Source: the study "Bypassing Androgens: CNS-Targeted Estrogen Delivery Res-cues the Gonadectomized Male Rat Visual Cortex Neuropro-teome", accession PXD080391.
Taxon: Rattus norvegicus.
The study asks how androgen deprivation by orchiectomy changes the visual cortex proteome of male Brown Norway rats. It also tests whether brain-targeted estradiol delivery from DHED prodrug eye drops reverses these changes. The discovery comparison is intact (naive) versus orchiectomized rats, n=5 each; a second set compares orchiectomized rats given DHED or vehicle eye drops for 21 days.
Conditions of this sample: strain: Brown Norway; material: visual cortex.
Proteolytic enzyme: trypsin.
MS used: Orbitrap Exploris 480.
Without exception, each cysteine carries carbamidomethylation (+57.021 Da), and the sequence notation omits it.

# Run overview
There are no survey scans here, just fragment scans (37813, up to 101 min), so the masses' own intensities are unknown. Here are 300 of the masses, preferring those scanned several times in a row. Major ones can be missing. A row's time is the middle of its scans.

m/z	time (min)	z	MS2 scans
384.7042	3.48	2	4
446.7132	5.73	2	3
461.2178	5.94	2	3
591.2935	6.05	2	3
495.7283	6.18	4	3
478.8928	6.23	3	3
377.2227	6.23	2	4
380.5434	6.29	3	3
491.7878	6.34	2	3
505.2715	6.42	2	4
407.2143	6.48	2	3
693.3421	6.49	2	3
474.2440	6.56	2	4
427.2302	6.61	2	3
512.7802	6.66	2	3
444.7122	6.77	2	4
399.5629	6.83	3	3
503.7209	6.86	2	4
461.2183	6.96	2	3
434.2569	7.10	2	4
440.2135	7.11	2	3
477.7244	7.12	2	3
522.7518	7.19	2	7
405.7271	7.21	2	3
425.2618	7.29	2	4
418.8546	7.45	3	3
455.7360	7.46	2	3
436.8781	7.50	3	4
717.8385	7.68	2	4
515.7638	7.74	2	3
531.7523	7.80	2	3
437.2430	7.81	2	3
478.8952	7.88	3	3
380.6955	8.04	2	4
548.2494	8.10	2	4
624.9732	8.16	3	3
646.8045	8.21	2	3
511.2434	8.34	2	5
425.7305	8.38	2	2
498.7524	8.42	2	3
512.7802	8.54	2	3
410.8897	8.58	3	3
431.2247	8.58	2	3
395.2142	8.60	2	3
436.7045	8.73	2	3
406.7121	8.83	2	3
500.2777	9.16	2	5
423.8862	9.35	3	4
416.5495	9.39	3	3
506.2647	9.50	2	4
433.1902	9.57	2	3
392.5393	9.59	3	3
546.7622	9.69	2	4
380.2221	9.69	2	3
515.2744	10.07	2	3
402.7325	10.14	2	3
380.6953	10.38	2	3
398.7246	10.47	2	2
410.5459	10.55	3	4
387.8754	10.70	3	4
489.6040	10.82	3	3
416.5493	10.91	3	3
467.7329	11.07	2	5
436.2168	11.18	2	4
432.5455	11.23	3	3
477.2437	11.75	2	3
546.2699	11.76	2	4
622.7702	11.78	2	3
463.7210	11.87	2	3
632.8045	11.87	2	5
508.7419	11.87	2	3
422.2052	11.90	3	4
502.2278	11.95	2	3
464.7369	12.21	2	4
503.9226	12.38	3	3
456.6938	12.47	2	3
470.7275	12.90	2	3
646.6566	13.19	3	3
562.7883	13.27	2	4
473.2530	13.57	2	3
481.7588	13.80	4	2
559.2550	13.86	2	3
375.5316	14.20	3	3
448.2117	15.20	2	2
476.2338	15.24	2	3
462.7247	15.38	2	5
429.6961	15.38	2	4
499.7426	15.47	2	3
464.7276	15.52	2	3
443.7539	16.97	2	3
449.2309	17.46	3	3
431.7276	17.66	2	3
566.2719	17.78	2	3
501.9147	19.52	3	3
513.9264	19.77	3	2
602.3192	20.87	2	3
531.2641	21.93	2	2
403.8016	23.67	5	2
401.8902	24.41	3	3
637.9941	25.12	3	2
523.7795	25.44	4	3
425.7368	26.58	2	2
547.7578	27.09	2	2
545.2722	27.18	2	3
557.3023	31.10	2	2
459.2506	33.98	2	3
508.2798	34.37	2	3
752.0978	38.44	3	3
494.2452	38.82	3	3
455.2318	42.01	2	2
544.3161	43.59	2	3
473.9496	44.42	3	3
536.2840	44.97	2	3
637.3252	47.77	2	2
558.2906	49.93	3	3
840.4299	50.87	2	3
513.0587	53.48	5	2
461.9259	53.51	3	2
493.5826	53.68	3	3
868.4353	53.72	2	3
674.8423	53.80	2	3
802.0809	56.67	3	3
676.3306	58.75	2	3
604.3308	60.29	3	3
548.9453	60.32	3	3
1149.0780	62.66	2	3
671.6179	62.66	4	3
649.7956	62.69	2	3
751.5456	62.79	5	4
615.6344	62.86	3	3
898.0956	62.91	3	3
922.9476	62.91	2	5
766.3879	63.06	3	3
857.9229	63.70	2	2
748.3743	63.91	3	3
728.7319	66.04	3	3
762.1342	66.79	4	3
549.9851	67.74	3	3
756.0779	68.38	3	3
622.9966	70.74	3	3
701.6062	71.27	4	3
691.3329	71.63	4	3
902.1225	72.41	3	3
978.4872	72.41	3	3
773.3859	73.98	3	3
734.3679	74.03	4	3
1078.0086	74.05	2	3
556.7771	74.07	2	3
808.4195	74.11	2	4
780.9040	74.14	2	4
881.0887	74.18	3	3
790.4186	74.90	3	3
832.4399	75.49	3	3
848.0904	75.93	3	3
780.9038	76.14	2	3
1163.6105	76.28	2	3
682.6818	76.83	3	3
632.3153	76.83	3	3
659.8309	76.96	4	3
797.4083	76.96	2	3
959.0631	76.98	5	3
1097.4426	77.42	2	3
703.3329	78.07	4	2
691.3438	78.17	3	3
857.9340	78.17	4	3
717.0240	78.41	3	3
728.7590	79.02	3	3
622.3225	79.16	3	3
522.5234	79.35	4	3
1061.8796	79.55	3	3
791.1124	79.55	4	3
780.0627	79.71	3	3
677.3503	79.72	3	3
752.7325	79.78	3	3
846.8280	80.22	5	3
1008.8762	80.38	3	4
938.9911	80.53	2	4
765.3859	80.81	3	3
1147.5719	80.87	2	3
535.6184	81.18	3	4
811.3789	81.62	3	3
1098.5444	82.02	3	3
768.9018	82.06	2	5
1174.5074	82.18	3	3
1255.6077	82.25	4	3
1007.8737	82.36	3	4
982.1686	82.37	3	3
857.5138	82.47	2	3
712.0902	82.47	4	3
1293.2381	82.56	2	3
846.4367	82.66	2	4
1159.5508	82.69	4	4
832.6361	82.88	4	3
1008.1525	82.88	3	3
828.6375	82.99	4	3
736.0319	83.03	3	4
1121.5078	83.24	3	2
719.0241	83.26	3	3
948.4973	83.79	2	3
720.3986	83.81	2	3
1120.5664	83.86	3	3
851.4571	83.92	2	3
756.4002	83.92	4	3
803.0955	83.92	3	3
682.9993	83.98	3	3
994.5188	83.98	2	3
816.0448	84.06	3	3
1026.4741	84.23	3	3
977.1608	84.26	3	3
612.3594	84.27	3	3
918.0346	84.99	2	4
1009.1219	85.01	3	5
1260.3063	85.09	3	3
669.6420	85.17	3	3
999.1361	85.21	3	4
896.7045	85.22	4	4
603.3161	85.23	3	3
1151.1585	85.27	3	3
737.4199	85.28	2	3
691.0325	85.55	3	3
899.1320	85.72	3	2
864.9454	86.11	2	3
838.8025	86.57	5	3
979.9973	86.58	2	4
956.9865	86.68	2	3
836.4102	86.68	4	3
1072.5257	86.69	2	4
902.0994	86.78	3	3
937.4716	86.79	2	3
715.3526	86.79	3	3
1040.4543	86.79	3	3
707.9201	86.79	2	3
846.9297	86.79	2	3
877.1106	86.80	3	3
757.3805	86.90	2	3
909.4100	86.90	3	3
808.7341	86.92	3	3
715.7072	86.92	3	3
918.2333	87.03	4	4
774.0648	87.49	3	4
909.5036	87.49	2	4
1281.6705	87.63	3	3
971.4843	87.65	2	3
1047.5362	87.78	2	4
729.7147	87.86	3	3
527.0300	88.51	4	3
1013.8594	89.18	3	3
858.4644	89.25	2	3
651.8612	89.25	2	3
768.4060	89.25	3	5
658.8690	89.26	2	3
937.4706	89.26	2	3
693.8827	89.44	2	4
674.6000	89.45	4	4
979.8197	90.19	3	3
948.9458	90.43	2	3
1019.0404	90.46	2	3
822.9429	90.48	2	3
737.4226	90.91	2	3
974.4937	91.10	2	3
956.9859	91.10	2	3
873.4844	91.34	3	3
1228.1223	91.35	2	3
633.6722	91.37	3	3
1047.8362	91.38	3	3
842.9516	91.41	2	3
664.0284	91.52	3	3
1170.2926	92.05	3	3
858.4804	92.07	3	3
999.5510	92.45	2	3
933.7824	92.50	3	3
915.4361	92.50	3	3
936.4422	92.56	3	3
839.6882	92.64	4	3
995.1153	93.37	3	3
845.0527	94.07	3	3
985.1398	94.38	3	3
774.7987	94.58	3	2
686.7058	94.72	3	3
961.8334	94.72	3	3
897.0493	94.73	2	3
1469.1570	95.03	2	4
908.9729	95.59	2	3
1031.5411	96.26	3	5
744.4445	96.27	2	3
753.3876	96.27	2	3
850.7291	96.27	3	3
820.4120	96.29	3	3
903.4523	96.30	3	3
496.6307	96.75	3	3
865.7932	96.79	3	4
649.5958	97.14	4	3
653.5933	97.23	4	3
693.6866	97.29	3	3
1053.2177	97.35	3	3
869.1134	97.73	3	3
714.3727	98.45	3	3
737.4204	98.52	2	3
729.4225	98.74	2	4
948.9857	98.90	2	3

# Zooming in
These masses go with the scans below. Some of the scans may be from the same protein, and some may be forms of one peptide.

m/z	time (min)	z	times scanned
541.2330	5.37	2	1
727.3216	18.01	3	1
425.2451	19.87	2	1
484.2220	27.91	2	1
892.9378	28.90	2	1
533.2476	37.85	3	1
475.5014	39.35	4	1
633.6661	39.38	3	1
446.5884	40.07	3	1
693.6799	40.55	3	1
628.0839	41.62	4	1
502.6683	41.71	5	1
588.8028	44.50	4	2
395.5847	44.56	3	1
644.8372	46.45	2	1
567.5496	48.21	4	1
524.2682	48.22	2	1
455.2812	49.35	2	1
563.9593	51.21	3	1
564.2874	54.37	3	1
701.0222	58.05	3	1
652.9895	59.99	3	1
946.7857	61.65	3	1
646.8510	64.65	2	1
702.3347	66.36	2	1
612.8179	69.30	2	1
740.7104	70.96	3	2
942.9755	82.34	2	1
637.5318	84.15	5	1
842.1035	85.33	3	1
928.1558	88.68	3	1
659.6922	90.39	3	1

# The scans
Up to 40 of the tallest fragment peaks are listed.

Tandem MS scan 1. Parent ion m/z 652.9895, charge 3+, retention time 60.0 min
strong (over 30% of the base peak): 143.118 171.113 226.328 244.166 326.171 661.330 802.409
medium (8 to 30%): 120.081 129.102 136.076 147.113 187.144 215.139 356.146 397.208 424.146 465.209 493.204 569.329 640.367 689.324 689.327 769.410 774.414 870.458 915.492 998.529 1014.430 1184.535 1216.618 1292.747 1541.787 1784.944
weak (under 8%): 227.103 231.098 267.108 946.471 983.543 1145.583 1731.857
Matched peaks: 1014.430 is y8; 1184.535 is y10 +AV; 215.139 is b2 +TL; 187.144 is a2; 136.076 is immonium Y
Top hit: TLMALGSVAVTKDDGCYR 60%
Source protein: Transgelin-3 (Tagln3, P37805), if the peptide is right

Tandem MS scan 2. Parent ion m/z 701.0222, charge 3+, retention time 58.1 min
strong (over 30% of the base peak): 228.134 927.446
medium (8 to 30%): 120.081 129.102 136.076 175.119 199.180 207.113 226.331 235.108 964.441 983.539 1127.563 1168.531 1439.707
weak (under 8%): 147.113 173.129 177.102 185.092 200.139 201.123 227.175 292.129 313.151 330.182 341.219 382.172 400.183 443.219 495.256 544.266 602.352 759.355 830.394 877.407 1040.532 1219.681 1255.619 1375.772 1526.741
Matched peaks: 175.119 is y1 +R; 443.219 is y3 +HM; 544.266 is y4 +T; 759.355 is y6 +SQ; 830.394 is y7 +A; 927.446 is y8 +P; 1040.532 is y9 +L; 1127.563 is y10 +S; 1255.619 is y11 +Q; 1439.707 is y13 +PS; 1526.741 is y14 +S; 228.134 is b2 +VQ; 341.219 is b3 +L; 200.139 is a2; 173.129 is int. LS-CO; 185.092 is int. SP; 201.123 is int. LS; 313.151 is int. PSQ; 400.183 is int. SPSQ; 120.081 is immonium F
Top hit: VQLSFSPSQSLPASQTHMR 99%
Source protein: a variant or close relative of Alpha-1-inhibitor 3 (A1i3, P14046)
Further peaks fit a co-eluting peptide: AYGFSCDGEGVLK, charge 2, m/z 701.82; its peaks: 147.113 is y1; 235.108 is b2; 292.129 is b3; 602.352 is y6; 877.407 is y8; 964.441 is y9; 1168.531 is y11

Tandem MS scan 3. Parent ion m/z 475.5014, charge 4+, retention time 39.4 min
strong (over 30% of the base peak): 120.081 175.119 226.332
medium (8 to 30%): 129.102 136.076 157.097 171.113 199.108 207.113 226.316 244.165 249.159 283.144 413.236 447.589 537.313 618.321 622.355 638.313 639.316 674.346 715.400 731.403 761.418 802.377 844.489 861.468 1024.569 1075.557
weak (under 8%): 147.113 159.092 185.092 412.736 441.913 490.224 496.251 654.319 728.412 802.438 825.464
Matched peaks: 175.119 is y1 +R; 496.251 is y4 +SSF; 654.319 is y6 +SA; 861.468 is b8; 1075.557 is b10 +VD; 120.081 is immonium F
Top hit: RPLHSAQAVDVASASSFR 90%
Source protein: Aminopeptidase B (Rnpep, O09175)

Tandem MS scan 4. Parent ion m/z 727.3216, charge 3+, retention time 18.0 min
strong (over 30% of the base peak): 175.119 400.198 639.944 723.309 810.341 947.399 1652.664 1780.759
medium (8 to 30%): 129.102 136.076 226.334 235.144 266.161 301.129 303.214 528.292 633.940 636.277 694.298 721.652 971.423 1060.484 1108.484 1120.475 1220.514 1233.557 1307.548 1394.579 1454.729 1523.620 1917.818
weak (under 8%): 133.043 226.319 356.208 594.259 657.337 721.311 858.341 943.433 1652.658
Matched peaks: 175.119 is y1 +R; 636.277 is y5; 723.309 is y6 +S; 810.341 is y7 +S; 947.399 is y8 +H; 1060.484 is y9 +I; 1220.514 is y10 +C; 1307.548 is y11 +S; 1394.579 is y12 +S; 1523.620 is y13 +E; 1652.664 is y14 +E; 1780.759 is y15 +K; 594.259 is y15+++; 1917.818 is y16 +H; 639.944 is y16+++; 694.298 is y17+++ +Y; 400.198 is b3 +VYH; 528.292 is b4 +K; 657.337 is b5 +E; 1120.475 is b9; 1233.557 is b10 +I; 235.144 is a2; 721.311 is p-H2O+++; 721.652 is p-NH3+++; 266.161 is int. HK; 301.129 is int. YH; 133.043 is immonium C(cam); 136.076 is immonium Y
Top hit: VYHKEESSCIHSSCTAER 99%
Source protein: Alpha-1-inhibitor 3 (A1i3, P14046) (or a close relative)

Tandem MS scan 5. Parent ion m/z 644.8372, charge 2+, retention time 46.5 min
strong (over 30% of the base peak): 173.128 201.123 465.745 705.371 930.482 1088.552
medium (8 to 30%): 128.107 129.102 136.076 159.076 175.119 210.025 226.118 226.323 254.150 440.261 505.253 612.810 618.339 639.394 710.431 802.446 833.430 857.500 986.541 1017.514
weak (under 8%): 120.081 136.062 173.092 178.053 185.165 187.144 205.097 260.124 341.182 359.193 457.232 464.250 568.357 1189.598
Matched peaks: 175.119 is y1 +R; 505.253 is y4 +CGL; 618.339 is y5 +L; 705.371 is y6 +S; 833.430 is y7 +Q; 930.482 is y8 +P; 465.745 is y8++; 1017.514 is y9 +S; 1088.552 is y10 +A; 1189.598 is y11 +T; 201.123 is b2 +VT; 359.193 is b4 +AS; 457.232 is y8-NH3++; 254.150 is b3-H2O; 341.182 is b4-H2O; 173.128 is a2; 159.076 is int. AS; 173.092 is int. TA; 226.118 is int. PQ; 260.124 is int. TAS
Top hit: VTASPQSLCGLR 99%
Source protein: Alpha-1-inhibitor 3 (A1i3, P14046) (or a close relative)
Further peaks fit a co-eluting peptide: GFVEFAAKPPAR, charge 2, m/z 645.35; its peaks: 205.097 is b2; 440.261 is y4; 568.357 is y5; 639.394 is y6; 710.431 is y7; 857.500 is y8; 986.541 is y9

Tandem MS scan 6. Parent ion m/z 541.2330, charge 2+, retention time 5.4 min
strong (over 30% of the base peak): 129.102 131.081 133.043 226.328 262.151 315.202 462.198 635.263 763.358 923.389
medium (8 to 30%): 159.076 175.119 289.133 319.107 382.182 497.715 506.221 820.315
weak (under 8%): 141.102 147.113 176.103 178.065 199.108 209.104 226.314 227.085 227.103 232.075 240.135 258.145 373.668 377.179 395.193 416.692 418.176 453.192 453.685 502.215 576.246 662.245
Matched peaks: 175.119 is y1 +R; 262.151 is y2 +S; 377.179 is y3 +D; 506.221 is y4 +E; 635.263 is y5 +E; 763.358 is y6 +K; 382.182 is y6++; 923.389 is y7 +C; 462.198 is y7++; 497.715 is y8++ +A; 159.076 is b2 +SA; 319.107 is b3 +C; 576.246 is b5 +KE; 820.315 is b7 +ED; 373.668 is y6-NH3++; 453.192 is y7-H2O++; 453.685 is y7-NH3++; 131.081 is a2; 232.075 is int. AC; 240.135 is int. KE-H2O; 258.145 is int. KE; 289.133 is int. CK; 418.176 is int. CKE; 502.215 is int. KEED; 133.043 is immonium C(cam)
Top hit: SACKEEDSR 99%
Source protein: a variant or close relative of Alpha-1-inhibitor 3 (A1i3, P14046)

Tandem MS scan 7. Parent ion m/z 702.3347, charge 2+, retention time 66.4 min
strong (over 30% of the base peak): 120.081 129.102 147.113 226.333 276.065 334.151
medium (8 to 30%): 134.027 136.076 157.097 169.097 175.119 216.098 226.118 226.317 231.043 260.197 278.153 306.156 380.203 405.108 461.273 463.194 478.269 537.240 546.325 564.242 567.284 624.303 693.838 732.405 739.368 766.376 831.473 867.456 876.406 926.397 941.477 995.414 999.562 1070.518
Matched peaks: 147.113 is y1 +K; 546.325 is y5; 732.405 is y6 +W; 831.473 is y7 +V; 999.562 is y9 +PA; 276.065 is b2 +CN(+0.98); 405.108 is b3 +E; 129.102 is y1-H2O
Top hit: CN(+0.98)EPAVWSQLAK 98%
Source protein: Clathrin heavy chain 1 (Cltc, P11442)

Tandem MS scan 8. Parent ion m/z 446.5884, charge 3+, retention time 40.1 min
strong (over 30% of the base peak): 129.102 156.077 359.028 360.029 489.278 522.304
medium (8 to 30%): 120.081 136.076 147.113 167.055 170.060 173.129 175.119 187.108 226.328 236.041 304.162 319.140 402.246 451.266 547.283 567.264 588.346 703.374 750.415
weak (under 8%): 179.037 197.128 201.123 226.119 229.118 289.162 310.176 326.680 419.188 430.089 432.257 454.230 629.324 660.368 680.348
Matched peaks: 175.119 is y1 +R; 289.162 is y2 +N; 402.246 is y3 +L; 489.278 is y4 +S; 588.346 is y5 +V; 703.374 is y6 +D; 451.266 is b5; 522.304 is b6 +A; 750.415 is b8 +LD; 226.119 is int. APG; 454.230 is int. PGALD
Top hit: KPAPGALDVSLNR 99%
Source protein: COP9 signalosome complex subunit 8 (Cops8, Q6P4Z9)

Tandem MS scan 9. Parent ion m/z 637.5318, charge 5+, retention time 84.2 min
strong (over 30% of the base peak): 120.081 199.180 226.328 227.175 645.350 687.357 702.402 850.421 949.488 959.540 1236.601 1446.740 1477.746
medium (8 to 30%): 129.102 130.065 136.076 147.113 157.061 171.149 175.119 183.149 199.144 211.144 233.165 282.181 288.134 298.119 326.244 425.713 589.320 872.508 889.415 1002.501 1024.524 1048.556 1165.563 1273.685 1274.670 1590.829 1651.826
Matched peaks: 175.119 is y1 +R; 645.350 is y5; 889.415 is y7 +ED; 1002.501 is y8 +I; 1165.563 is y9 +Y; 1236.601 is y10 +A; 1446.740 is y12 +PL; 199.144 is b2 +VV; 1024.524 is b9; 1477.746 is b13; 1590.829 is b14 +L; 171.149 is a2; 282.181 is int. PLA; 120.081 is immonium F; 136.076 is immonium Y
Top hit: VVSMDKNLHPLNELFPLAYIEDPKMNR 90%
Source protein: Alpha-1-inhibitor 3 (A1i3, P14046) (or a close relative)
Further peaks fit a co-eluting peptide: EWSGLLEELAK, charge 2, m/z 637.84; its peaks: 147.113 is y1; 589.320 is y5; 702.402 is y6; 872.508 is y8; 959.540 is y9

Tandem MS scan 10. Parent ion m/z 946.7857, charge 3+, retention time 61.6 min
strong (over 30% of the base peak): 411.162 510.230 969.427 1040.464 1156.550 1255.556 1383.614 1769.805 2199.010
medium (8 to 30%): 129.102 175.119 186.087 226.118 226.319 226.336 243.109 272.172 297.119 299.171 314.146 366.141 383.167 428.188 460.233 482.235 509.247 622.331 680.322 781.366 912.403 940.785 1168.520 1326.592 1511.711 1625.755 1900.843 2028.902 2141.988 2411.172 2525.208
Matched peaks: 175.119 is y1 +R; 272.172 is y2 +P; 460.233 is y4 +GM; 680.322 is y6 +GY; 781.366 is y7 +T; 912.403 is y8 +M; 969.427 is y9 +G; 1040.464 is y10 +A; 1168.520 is y11 +Q; 1255.556 is y12 +S; 1326.592 is y13 +A; 1383.614 is y14 +G; 1511.711 is y15 +K; 1625.755 is y16 +N; 1769.805 is y18 +GS; 1900.843 is y19 +M; 2028.902 is y20 +Q; 2141.988 is y21 +L; 2199.010 is y22 +G; 1156.550 is y23++ +I; 2411.172 is y24 +V; 2525.208 is y25 +N; 186.087 is b2 +QG; 314.146 is b3 +Q; 428.188 is b4 +N; 297.119 is b3-NH3; 411.162 is b4-NH3; 509.247 is b5-H2O; 510.230 is b5-NH3; 622.331 is b6-H2O; 940.785 is p-H2O+++; 243.109 is int. QN; 299.171 is int. GLQ
Top hit: QGQNVIGLQMGSNKGASQAGMTGYGMPR 99%
Source protein: Transgelin-3 (Tagln3, P37805)

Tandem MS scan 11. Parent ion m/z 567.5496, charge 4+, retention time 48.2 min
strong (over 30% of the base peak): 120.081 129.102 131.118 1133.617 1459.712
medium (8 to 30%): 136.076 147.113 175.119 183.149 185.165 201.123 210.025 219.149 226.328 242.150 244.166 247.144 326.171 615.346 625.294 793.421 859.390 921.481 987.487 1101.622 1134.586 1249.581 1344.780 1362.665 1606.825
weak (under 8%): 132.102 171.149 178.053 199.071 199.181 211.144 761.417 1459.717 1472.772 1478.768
Matched peaks: 147.113 is y1 +K; 615.346 is y6; 1478.768 is y13; 1606.825 is y14 +Q; 129.102 is y1-H2O; 199.071 is b2-H2O; 987.487 is b9-H2O; 120.081 is immonium F; 136.076 is immonium Y
Top hit: ESVVFVQTDKPMYKPGQSVK 90%
Source protein: Alpha-1-inhibitor 3 (A1i3, P14046) (or a close relative)
Further peaks fit a co-eluting peptide: LQPLDFKENPEQSR, charge 3, m/z 567.63; its peaks: 175.119 is y1; 242.150 is b2; 859.390 is y7; 1249.581 is y10; 1362.665 is y11; 1459.717 is y12

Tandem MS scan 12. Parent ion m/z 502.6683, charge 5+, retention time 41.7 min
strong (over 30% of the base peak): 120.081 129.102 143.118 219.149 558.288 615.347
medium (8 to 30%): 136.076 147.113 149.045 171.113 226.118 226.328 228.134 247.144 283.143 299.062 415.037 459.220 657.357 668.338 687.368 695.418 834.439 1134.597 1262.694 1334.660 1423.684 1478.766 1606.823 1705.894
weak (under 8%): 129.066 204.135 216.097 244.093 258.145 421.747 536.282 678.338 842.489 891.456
Against scan 11, the neutral mass is about 242.14 Da heavier. The peaks in common include that scan's y1, y6, y13 and y14.
Matched peaks: 147.113 is y1 +K; 615.347 is y6; 1134.597 is y10; 1262.694 is y11 +K; 1478.766 is y13 +TD; 1606.823 is y14 +Q; 536.282 is y14+++; 1705.894 is y15 +V; 459.220 is b4; 558.288 is b5 +V; 657.357 is b6 +V; 129.102 is y1-H2O; 226.118 is b2-NH3; 216.097 is int. QS; 219.149 is int. VF-CO; 228.134 is int. VQ; 247.144 is int. VF; 258.145 is int. KE; 120.081 is immonium F; 136.076 is immonium Y
Top hit: NKESVVFVQTDKPMYKPGQSVK 90%
Source protein: Alpha-1-inhibitor 3 (A1i3, P14046) (or a close relative)

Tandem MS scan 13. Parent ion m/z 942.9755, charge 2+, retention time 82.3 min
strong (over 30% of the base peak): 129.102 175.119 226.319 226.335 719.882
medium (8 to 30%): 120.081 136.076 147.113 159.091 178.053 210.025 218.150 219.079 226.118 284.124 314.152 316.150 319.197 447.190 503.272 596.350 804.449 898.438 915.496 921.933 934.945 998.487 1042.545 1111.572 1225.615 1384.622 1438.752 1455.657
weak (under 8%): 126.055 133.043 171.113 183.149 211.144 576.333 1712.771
Matched peaks: 147.113 is y1 +K; 218.150 is y2 +A; 319.197 is y3 +T; 576.333 is y6 +SGL; 804.449 is y8 +DI; 1042.545 is y10 +TH; 1438.752 is y14; 719.882 is y14++; 219.079 is b2 +MS; 447.190 is b4 +LD; 129.102 is y1-H2O; 314.152 is b3-H2O; 284.124 is int. DPA; 316.150 is int. SLD
Top hit: MSLDPADLTHDISGLTAK 90%
Source protein: Neudesin (Nenf, Q6IUR5)

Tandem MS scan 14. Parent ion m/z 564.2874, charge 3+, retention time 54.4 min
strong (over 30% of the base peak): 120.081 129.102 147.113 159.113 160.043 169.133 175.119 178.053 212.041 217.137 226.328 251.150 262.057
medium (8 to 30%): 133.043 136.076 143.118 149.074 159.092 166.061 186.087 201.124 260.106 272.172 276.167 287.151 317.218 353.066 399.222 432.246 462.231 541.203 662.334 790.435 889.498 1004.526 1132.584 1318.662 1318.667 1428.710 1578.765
Matched peaks: 147.113 is y1 +K; 317.218 is y3 +GL; 159.113 is y3++; 432.246 is y4 +N(+0.98); 662.334 is y6 +TE; 790.435 is y7 +K; 889.498 is y8 +V; 1004.526 is y9 +D; 1132.584 is y10 +Q; 1318.662 is y11 +W; 129.102 is y1-H2O; 1428.710 is y12-H2O; 217.137 is a2; 159.092 is immonium W
Top hit: IMQWQDVKTEN(+0.98)GLK 99%
Source protein: Alpha-1-inhibitor 3 (A1i3, P14046) (or a close relative)

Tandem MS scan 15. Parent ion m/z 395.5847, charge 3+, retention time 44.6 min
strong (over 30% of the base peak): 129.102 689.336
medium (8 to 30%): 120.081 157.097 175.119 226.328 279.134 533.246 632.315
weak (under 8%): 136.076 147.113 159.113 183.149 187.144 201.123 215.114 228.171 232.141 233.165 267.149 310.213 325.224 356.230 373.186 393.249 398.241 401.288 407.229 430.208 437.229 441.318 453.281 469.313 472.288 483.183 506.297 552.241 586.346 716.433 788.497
Matched peaks: 279.134 is y2 +PY; 407.229 is y3 +K; 506.297 is y4 +V; 716.433 is y6 +PL; 228.171 is b2 +VK; 356.230 is b3 +Q; 469.313 is b4 +L; 441.318 is a4; 136.076 is immonium Y
Top hit: VKQLPLVKPY 90%
Source protein: Clathrin heavy chain 1 (Cltc, P11442)

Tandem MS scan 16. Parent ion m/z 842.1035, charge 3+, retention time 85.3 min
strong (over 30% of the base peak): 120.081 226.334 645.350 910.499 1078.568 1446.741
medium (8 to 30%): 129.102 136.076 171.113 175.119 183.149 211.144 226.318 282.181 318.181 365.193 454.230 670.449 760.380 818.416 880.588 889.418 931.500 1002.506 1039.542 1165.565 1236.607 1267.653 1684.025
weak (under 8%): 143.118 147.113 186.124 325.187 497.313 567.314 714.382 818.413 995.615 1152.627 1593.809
Relative to scan 9, the neutral mass is about 659.33 Da lighter. The peaks in common include scan 9's y1, y5, y7, y8, y9, y10 and y12. Moved by the same mass: that scan's b9 to 365.193 (b3 here), b13 to 818.416 (b7 here), b14 to 931.500 (b8 here).
Matched peaks: 175.119 is y1 +R; 645.350 is y5; 760.380 is y6 +D; 889.418 is y7 +E; 1002.506 is y8 +I; 1165.565 is y9 +Y; 1236.607 is y10 +A; 1446.741 is y12 +PL; 1593.809 is y13 +F; 365.193 is b3 +NLH; 818.416 is b7; 931.500 is b8 +L; 1078.568 is b9 +F; 183.149 is int. PL-CO; 211.144 is int. PL; 282.181 is int. PLA; 325.187 is int. PLN; 454.230 is int. PLNE; 567.314 is int. PLNEL; 714.382 is int. PLNELF; 120.081 is immonium F; 136.076 is immonium Y
Top hit: NLHPLNELFPLAYIEDPKMNR 99%
Source protein: Alpha-1-inhibitor 3 (A1i3, P14046) (or a close relative)

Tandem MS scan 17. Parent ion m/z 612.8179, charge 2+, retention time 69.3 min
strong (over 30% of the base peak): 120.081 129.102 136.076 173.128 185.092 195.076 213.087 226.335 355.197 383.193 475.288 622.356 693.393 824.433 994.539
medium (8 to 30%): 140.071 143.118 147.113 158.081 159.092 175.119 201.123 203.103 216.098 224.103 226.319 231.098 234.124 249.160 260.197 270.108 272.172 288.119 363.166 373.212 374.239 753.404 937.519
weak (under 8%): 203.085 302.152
Matched peaks: 147.113 is y1 +K; 260.197 is y2 +L; 374.239 is y3 +N; 475.288 is y4 +T; 622.356 is y5 +F; 693.393 is y6 +A; 824.433 is y7 +M; 937.519 is y8 +L; 994.539 is y9 +G; 231.098 is b2 +ET; 288.119 is b3 +G; 129.102 is y1-H2O; 213.087 is b2-H2O; 270.108 is b3-H2O; 383.193 is b4-H2O; 203.103 is a2; 203.085 is int. MA; 216.098 is int. TN; 302.152 is int. GLM; 363.166 is int. FTN; 120.081 is immonium F
Top hit: ETGLMAFTNLK 99%
Source protein: Alpha-1-inhibitor 3 (A1i3, P14046)

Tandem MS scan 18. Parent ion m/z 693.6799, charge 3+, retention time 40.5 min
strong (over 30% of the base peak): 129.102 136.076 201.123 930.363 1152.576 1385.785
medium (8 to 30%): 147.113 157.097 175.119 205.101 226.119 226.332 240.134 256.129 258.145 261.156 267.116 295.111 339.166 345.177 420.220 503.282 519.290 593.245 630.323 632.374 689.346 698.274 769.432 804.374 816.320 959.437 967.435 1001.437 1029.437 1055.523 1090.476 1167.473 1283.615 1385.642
Matched peaks: 147.113 is y1 +K; 261.156 is y2 +N; 503.282 is y4 +LE; 689.346 is y6 +AD; 345.177 is y6++; 804.374 is y7 +D; 967.435 is y8 +Y; 129.102 is y1-H2O; 339.166 is b3-H2O; 201.123 is a2; 136.076 is immonium Y
Top hit: EVQEKIEQKYDADLENK 90%
Source protein: Transgelin-3 (Tagln3, P37805)
Further peaks fit a co-eluting peptide: TMHGHDHNVSSVAIMPNGDHIVSASR, charge 4, m/z 693.08; its peaks: 175.119 is y1; 420.220 is y4; 519.290 is y5; 632.374 is y6; 769.432 is y7; 816.320 is b7; 930.363 is b8; 1029.437 is b9; 1055.523 is y10; 1152.576 is y11; 1283.615 is y12

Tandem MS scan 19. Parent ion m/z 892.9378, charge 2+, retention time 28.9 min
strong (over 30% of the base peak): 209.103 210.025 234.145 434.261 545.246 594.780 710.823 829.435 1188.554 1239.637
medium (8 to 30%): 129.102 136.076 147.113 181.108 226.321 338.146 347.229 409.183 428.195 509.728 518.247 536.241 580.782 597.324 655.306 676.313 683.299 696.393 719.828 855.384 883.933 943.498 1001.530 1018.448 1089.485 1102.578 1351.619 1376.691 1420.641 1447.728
Matched peaks: 147.113 is y1 +K; 234.145 is y2 +S; 347.229 is y3 +L; 434.261 is y4 +S; 597.324 is y5 +Y; 696.393 is y6 +V; 1001.530 is y9 +AYA; 1102.578 is y10 +T; 1239.637 is y11 +H; 1376.691 is y12 +H; 1447.728 is y13 +A; 209.103 is b2 +HA; 338.146 is b3 +E; 409.183 is b4 +A; 683.299 is b6 +HH; 855.384 is b8 +TA; 428.195 is b8++; 1018.448 is b9 +Y; 509.728 is b9++; 1089.485 is b10 +A; 545.246 is b10++; 1188.554 is b11 +V; 594.780 is b11++; 1351.619 is b12 +Y; 676.313 is b12++; 719.828 is b13++ +S; 129.102 is y1-H2O; 536.241 is b10-H2O++; 1420.641 is b13-H2O; 710.823 is b13-H2O++; 181.108 is a2; 655.306 is a6; 883.933 is p-H2O++; 136.076 is immonium Y
Top hit: HAEAHHTAYAVYSLSK 99%
Source protein: Alpha-1-inhibitor 3 (A1i3, P14046) (or a close relative)

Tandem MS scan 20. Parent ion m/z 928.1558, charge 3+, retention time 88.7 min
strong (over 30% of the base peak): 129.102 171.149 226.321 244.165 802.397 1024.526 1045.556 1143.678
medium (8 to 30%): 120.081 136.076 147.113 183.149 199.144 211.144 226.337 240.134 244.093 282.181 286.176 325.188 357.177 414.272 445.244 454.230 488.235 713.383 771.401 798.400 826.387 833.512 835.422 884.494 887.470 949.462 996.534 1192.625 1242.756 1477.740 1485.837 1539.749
Against scan 9, the neutral mass is about 401.18 Da lighter. Shared peaks include scan 9's b2, b9 and b13. Shifted by that mass: that scan's y5 to 244.165 (y2 here), y7 to 488.235 (y4 here), y10 to 835.422 (y7 here), y12 to 1045.556 (y9 here).
Matched peaks: 147.113 is y1 +K; 244.165 is y2 +P; 488.235 is y4 +ED; 835.422 is y7 +AYI; 1045.556 is y9 +PL; 1192.625 is y10 +F; 199.144 is b2 +VV; 286.176 is b3 +S; 887.470 is b8; 1024.526 is b9 +H; 1477.740 is b13; 129.102 is y1-H2O; 996.534 is y17-NH3++; 171.149 is a2; 183.149 is int. PL-CO; 211.144 is int. PL; 244.093 is int. NE; 282.181 is int. PLA; 325.188 is int. PLN; 357.177 is int. LNE; 445.244 is int. PLAY; 454.230 is int. PLNE; 120.081 is immonium F; 136.076 is immonium Y
Top hit: VVSMDKNLHPLNELFPLAYIEDPK 90%
Source protein: Alpha-1-inhibitor 3 (A1i3, P14046) (or a close relative)

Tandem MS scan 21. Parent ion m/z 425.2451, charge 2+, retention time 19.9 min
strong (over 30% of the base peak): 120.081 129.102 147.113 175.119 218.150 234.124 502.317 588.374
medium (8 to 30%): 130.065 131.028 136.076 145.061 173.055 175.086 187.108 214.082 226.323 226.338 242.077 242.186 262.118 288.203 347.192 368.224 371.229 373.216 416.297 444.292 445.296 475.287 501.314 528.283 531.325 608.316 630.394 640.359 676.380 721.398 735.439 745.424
Matched peaks: 147.113 is y1 +K; 218.150 is y2 +A; 347.192 is y3 +E; 475.287 is y4 +K; 588.374 is y5 +L; 735.439 is y6 +F; 368.224 is y6++; 262.118 is b2 +NF; 129.102 is y1-H2O; 234.124 is a2; 371.229 is int. LKE; 120.081 is immonium F
Top hit: NFLKEAK 99%
Source protein: Clathrin heavy chain 1 (Cltc, P11442)

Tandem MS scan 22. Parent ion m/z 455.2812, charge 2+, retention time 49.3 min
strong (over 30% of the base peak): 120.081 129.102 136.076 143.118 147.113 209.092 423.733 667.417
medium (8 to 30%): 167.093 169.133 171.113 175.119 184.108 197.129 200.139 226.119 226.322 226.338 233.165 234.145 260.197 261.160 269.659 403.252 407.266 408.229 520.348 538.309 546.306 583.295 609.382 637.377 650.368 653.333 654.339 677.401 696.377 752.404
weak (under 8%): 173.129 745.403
Matched peaks: 147.113 is y1 +K; 260.197 is y2 +L; 407.266 is y3 +F; 520.348 is y4 +L; 667.417 is y5 +F; 650.368 is b5; 129.102 is y1-H2O; 226.119 is b2-NH3; 408.229 is int. FLF; 120.081 is immonium F
Top hit: NKFLFLK 99%
Source protein: Alpha-1-inhibitor 3 (A1i3, P14046) (or a close relative)

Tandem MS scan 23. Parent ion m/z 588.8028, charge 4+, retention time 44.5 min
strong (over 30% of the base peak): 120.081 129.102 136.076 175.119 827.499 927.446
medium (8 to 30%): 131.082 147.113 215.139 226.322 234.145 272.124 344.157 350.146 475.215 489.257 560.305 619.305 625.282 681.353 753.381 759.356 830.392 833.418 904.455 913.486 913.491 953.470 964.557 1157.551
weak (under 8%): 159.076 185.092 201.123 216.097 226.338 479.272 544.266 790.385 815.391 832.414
Matched peaks: 175.119 is y1 +R; 544.266 is y4 +THM; 759.356 is y6 +SQ; 830.392 is y7 +A; 927.446 is y8 +P; 479.272 is b4; 913.491 is b8; 619.305 is y11-H2O++; 131.082 is int. AS-CO; 159.076 is int. AS; 185.092 is int. SP; 201.123 is int. LS; 216.097 is int. SQ; 272.124 is int. SPS; 120.081 is immonium F
Top hit: NKVHLSFSPSQSLPASQTHMR 90%
Source protein: Alpha-1-inhibitor 3 (A1i3, P14046) (or a close relative)

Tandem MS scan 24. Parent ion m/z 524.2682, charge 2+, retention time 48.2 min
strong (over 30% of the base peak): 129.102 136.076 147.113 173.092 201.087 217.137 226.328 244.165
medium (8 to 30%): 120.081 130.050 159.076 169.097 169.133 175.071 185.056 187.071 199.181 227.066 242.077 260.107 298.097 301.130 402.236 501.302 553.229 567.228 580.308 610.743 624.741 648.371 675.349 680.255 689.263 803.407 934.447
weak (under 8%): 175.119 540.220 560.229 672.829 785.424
Matched peaks: 147.113 is y1 +K; 675.349 is y5; 803.407 is y6 +Q; 934.447 is y7 +M; 129.102 is y1-H2O; 217.137 is a2
Top hit: IMQWQDVK 90%
Source protein: Alpha-1-inhibitor 3 (A1i3, P14046) (or a close relative)

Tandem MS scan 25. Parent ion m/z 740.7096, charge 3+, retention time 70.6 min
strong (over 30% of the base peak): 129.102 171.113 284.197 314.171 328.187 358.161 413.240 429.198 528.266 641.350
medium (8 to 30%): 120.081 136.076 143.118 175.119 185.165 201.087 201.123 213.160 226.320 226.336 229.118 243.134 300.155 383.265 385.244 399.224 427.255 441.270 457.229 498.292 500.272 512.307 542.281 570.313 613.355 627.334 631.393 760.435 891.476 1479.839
Matched peaks: 175.119 is y1 +R; 631.393 is y5; 760.435 is y6 +E; 891.476 is y7 +M; 120.081 is immonium F
Top hit: QSGVKEEHSFTVMEFVLPR 60%
Source protein: Alpha-1-inhibitor 3 (A1i3, P14046) (or a close relative), if the peptide is right

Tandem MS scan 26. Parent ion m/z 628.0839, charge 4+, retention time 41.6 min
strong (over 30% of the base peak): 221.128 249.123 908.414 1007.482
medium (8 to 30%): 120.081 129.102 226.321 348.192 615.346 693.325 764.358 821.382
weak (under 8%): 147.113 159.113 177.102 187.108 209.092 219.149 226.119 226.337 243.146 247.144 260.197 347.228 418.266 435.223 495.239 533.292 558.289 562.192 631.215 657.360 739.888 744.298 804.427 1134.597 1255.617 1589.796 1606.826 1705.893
The same neutral mass as scan 12, in a different charge state and at about the same time. Recurring here: scan 12's b5, b6, y1, y6, y10, y14 and y15.
Matched peaks: 147.113 is y1 +K; 615.346 is y6; 1134.597 is y10; 739.888 is y13++ +TDK; 1606.826 is y14 +Q; 1705.893 is y15 +V; 243.146 is b2 +NK; 558.289 is b5 +ESV; 657.360 is b6 +V; 804.427 is b7 +F; 129.102 is y1-H2O; 1589.796 is y14-NH3; 226.119 is b2-NH3; 120.081 is immonium F
Top hit: NKESVVFVQTDKPMYKPGQSVK 90%
Source protein: Alpha-1-inhibitor 3 (A1i3, P14046) (or a close relative)
Further peaks fit a co-eluting peptide: TFVSGACDASIK, charge 2, m/z 628.30; its peaks: 249.123 is b2; 260.197 is y2; 347.228 is y3; 348.192 is b3; 418.266 is y4; 435.223 is b4; 533.292 is y5; 693.325 is y6; 764.358 is y7; 821.382 is y8; 908.414 is y9; 1007.482 is y10

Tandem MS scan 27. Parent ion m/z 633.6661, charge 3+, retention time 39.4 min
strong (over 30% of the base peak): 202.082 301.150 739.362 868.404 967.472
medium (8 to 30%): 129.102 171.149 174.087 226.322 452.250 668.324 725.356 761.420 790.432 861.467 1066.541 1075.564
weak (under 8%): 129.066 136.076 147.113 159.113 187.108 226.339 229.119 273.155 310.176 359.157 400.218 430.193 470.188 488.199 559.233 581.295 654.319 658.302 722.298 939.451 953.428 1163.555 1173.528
Same neutral mass as scan 3, in a different charge state and at about the same time. The peaks in common include that scan's b8, b10 and y6.
Matched peaks: 654.319 is y6; 725.356 is y7 +A; 939.451 is y9 +DV; 790.432 is b7; 861.467 is b8 +A; 1075.564 is b10 +VD
Top hit: RPLHSAQAVDVASASSFR 90%
Source protein: Aminopeptidase B (Rnpep, O09175)

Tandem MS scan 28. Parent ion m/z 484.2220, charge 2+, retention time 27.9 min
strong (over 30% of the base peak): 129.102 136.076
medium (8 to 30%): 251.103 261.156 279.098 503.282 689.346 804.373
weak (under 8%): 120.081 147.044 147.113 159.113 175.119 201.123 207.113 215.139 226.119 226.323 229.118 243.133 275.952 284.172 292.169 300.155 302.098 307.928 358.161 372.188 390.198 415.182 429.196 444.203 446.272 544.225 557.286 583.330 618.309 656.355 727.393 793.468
Compared with scan 18, this peptide measures about 1111.59 Da lighter. Recurring here: scan 18's y1, y2, y4, y6 and y7.
Matched peaks: 147.113 is y1 +K; 261.156 is y2 +N; 390.198 is y3 +E; 503.282 is y4 +L; 618.309 is y5 +D; 689.346 is y6 +A; 804.373 is y7 +D; 279.098 is b2 +YD; 129.102 is y1-H2O; 372.188 is y3-H2O; 251.103 is a2; 201.123 is int. DL-CO; 215.139 is int. LE-CO; 229.118 is int. DL; 243.133 is int. LE; 300.155 is int. ADL; 302.098 is int. DAD; 358.161 is int. DLE; 415.182 is int. DADL; 429.196 is int. ADLE; 136.076 is immonium Y
Top hit: YDADLENK 99%
Source protein: Transgelin-3 (Tagln3, P37805)

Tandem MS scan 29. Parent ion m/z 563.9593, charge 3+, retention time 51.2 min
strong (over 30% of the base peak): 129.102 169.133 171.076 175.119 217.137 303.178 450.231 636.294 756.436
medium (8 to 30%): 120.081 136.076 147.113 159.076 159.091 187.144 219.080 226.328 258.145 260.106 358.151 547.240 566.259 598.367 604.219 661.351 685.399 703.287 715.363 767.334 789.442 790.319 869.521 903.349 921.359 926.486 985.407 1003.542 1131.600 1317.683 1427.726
Relative to scan 14, this peptide measures about 0.98 Da lighter. Recurring here: that scan's y1. Moved by the same mass: scan 14's y6 to 661.351, y7 to 789.442, y9 to 1003.542, y10 to 1131.600, y11 to 1317.683.
Matched peaks: 147.113 is y1 +K; 661.351 is y6; 789.442 is y7 +K; 1003.542 is y9 +DV; 1131.600 is y10 +Q; 1317.683 is y11 +W; 129.102 is y1-H2O; 1427.726 is y12-H2O; 217.137 is a2; 159.091 is immonium W
Top hit: IMQWQDVKTENGLK 90%
Source protein: Alpha-1-inhibitor 3 (A1i3, P14046) (or a close relative)
Further peaks fit a co-eluting peptide: DMGYHVSMMADSTSR, charge 3, m/z 563.23; its peaks: 175.119 is y1; 450.231 is y4; 604.219 is b5; 636.294 is y6; 703.287 is b6; 767.334 is y7; 790.319 is b7; 921.359 is b8; 985.407 is y9

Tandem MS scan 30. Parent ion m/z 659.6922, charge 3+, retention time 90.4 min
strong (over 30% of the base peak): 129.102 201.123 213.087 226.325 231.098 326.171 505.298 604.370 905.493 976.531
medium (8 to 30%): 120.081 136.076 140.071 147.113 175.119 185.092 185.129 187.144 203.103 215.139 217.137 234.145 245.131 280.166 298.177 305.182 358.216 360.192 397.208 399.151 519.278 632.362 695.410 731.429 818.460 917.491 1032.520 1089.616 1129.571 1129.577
Matched peaks: 147.113 is y1 +K; 519.278 is y5; 632.362 is y6 +I; 731.429 is y7 +V; 917.491 is y9 +GE; 1032.520 is y10 +D; 1129.571 is y11 +P; 245.131 is b2 +ML; 358.216 is b3 +I; 129.102 is y1-H2O; 217.137 is a2; 326.171 is int. LPD; 399.151 is int. PDGE; 136.076 is immonium Y
Top hit: MLIYTILPDGEVIADSVK 98%
Source protein: Alpha-1-inhibitor 3 (A1i3, P14046) (or a close relative)

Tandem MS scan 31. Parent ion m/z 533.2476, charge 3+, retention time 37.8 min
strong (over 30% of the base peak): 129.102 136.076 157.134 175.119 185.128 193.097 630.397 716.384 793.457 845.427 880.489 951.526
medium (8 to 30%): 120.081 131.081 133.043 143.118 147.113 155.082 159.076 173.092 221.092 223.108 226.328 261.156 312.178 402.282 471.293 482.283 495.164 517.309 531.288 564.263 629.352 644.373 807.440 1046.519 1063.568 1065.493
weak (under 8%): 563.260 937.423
Matched peaks: 147.113 is y1 +K; 261.156 is y2 +N; 131.081 is y2++; 471.293 is y4 +PL; 129.102 is y1-H2O; 495.164 is b4-NH3
Top hit: QHMDVSGEENPLNK 60%
Source protein: Aminopeptidase B (Rnpep, O09175), if the peptide is right
Further peaks fit a co-eluting peptide: LASYLDKVR, charge 2, m/z 532.81; its peaks: 175.119 is y1; 185.128 is b2; 402.282 is y3; 517.309 is y4; 630.397 is y5; 793.457 is y6; 880.489 is y7; 951.526 is y8

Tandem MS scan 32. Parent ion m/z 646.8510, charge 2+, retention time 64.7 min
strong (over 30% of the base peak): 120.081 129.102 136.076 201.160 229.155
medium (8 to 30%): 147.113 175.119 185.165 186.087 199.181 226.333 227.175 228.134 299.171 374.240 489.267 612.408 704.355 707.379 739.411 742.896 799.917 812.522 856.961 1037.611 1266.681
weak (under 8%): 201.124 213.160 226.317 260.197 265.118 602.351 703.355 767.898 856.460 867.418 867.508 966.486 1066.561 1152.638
Matched peaks: 147.113 is y1 +K; 612.408 is y6; 812.522 is y8 +SL; 129.102 is y1-H2O; 229.155 is y2-NH3; 136.076 is immonium Y
Top hit: GMYESLPVVAVK 75%
Source protein: Alpha-1-inhibitor 3 (A1i3, P14046), if the peptide is right

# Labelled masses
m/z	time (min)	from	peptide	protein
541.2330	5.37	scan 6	SACKEEDSR	a variant or close relative of A1i3
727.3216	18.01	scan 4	VYHKEESSCIHSSCTAER	A1i3 (or a close relative)
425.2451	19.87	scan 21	NFLKEAK	Cltc
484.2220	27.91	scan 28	YDADLENK	Tagln3
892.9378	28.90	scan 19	HAEAHHTAYAVYSLSK	A1i3 (or a close relative)
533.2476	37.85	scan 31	QHMDVSGEENPLNK (uncertain)	Rnpep, if the peptide is right
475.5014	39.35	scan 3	RPLHSAQAVDVASASSFR	Rnpep
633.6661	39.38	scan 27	RPLHSAQAVDVASASSFR	Rnpep
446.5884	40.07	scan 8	KPAPGALDVSLNR	Cops8
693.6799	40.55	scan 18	EVQEKIEQKYDADLENK	Tagln3
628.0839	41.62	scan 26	NKESVVFVQTDKPMYKPGQSVK	A1i3 (or a close relative)
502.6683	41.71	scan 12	NKESVVFVQTDKPMYKPGQSVK	A1i3 (or a close relative)
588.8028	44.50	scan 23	NKVHLSFSPSQSLPASQTHMR	A1i3 (or a close relative)
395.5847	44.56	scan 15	VKQLPLVKPY	Cltc
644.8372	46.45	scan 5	VTASPQSLCGLR	A1i3 (or a close relative)
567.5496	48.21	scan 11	ESVVFVQTDKPMYKPGQSVK	A1i3 (or a close relative)
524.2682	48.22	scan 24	IMQWQDVK	A1i3 (or a close relative)
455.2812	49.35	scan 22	NKFLFLK	A1i3 (or a close relative)
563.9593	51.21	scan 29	IMQWQDVKTENGLK	A1i3 (or a close relative)
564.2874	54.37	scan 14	IMQWQDVKTEN(+0.98)GLK	A1i3 (or a close relative)
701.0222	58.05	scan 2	VQLSFSPSQSLPASQTHMR	a variant or close relative of A1i3
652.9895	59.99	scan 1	TLMALGSVAVTKDDGCYR (uncertain)	Tagln3, if the peptide is right
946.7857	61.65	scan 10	QGQNVIGLQMGSNKGASQAGMTGYGMPR	Tagln3
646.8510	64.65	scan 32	GMYESLPVVAVK (uncertain)	A1i3, if the peptide is right
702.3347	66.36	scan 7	CN(+0.98)EPAVWSQLAK	Cltc
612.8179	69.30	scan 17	ETGLMAFTNLK	A1i3
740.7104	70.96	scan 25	QSGVKEEHSFTVMEFVLPR (uncertain)	A1i3 (or a close relative), if the peptide is right
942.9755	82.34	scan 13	MSLDPADLTHDISGLTAK	Nenf
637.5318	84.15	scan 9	VVSMDKNLHPLNELFPLAYIEDPKMNR	A1i3 (or a close relative)
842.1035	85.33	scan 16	NLHPLNELFPLAYIEDPKMNR	A1i3 (or a close relative)
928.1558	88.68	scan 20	VVSMDKNLHPLNELFPLAYIEDPK	A1i3 (or a close relative)
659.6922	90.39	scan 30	MLIYTILPDGEVIADSVK	A1i3 (or a close relative)

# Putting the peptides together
- Scans 2, 4, 5, 6, 9, 11, 12, 14, 16, 17, 19, 20, 22, 23, 24, 26, 29 and 30: 16 peptides of Alpha-1-inhibitor 3 (A1i3, P14046) or of its close relatives. Scans 25 and 32 may belong here too.
- Scans 7, 15 and 21: 3 peptides of Clathrin heavy chain 1 (Cltc, P11442). These scans cover residues 761-767, 1102-1113 and 1442-1451 of its 1675 residues.
- Scans 10, 18 and 28: 3 peptides of Transgelin-3 (Tagln3, P37805). These scans cover residues 13-29 and 169-196 of its 199 residues. Scan 1 may belong here too.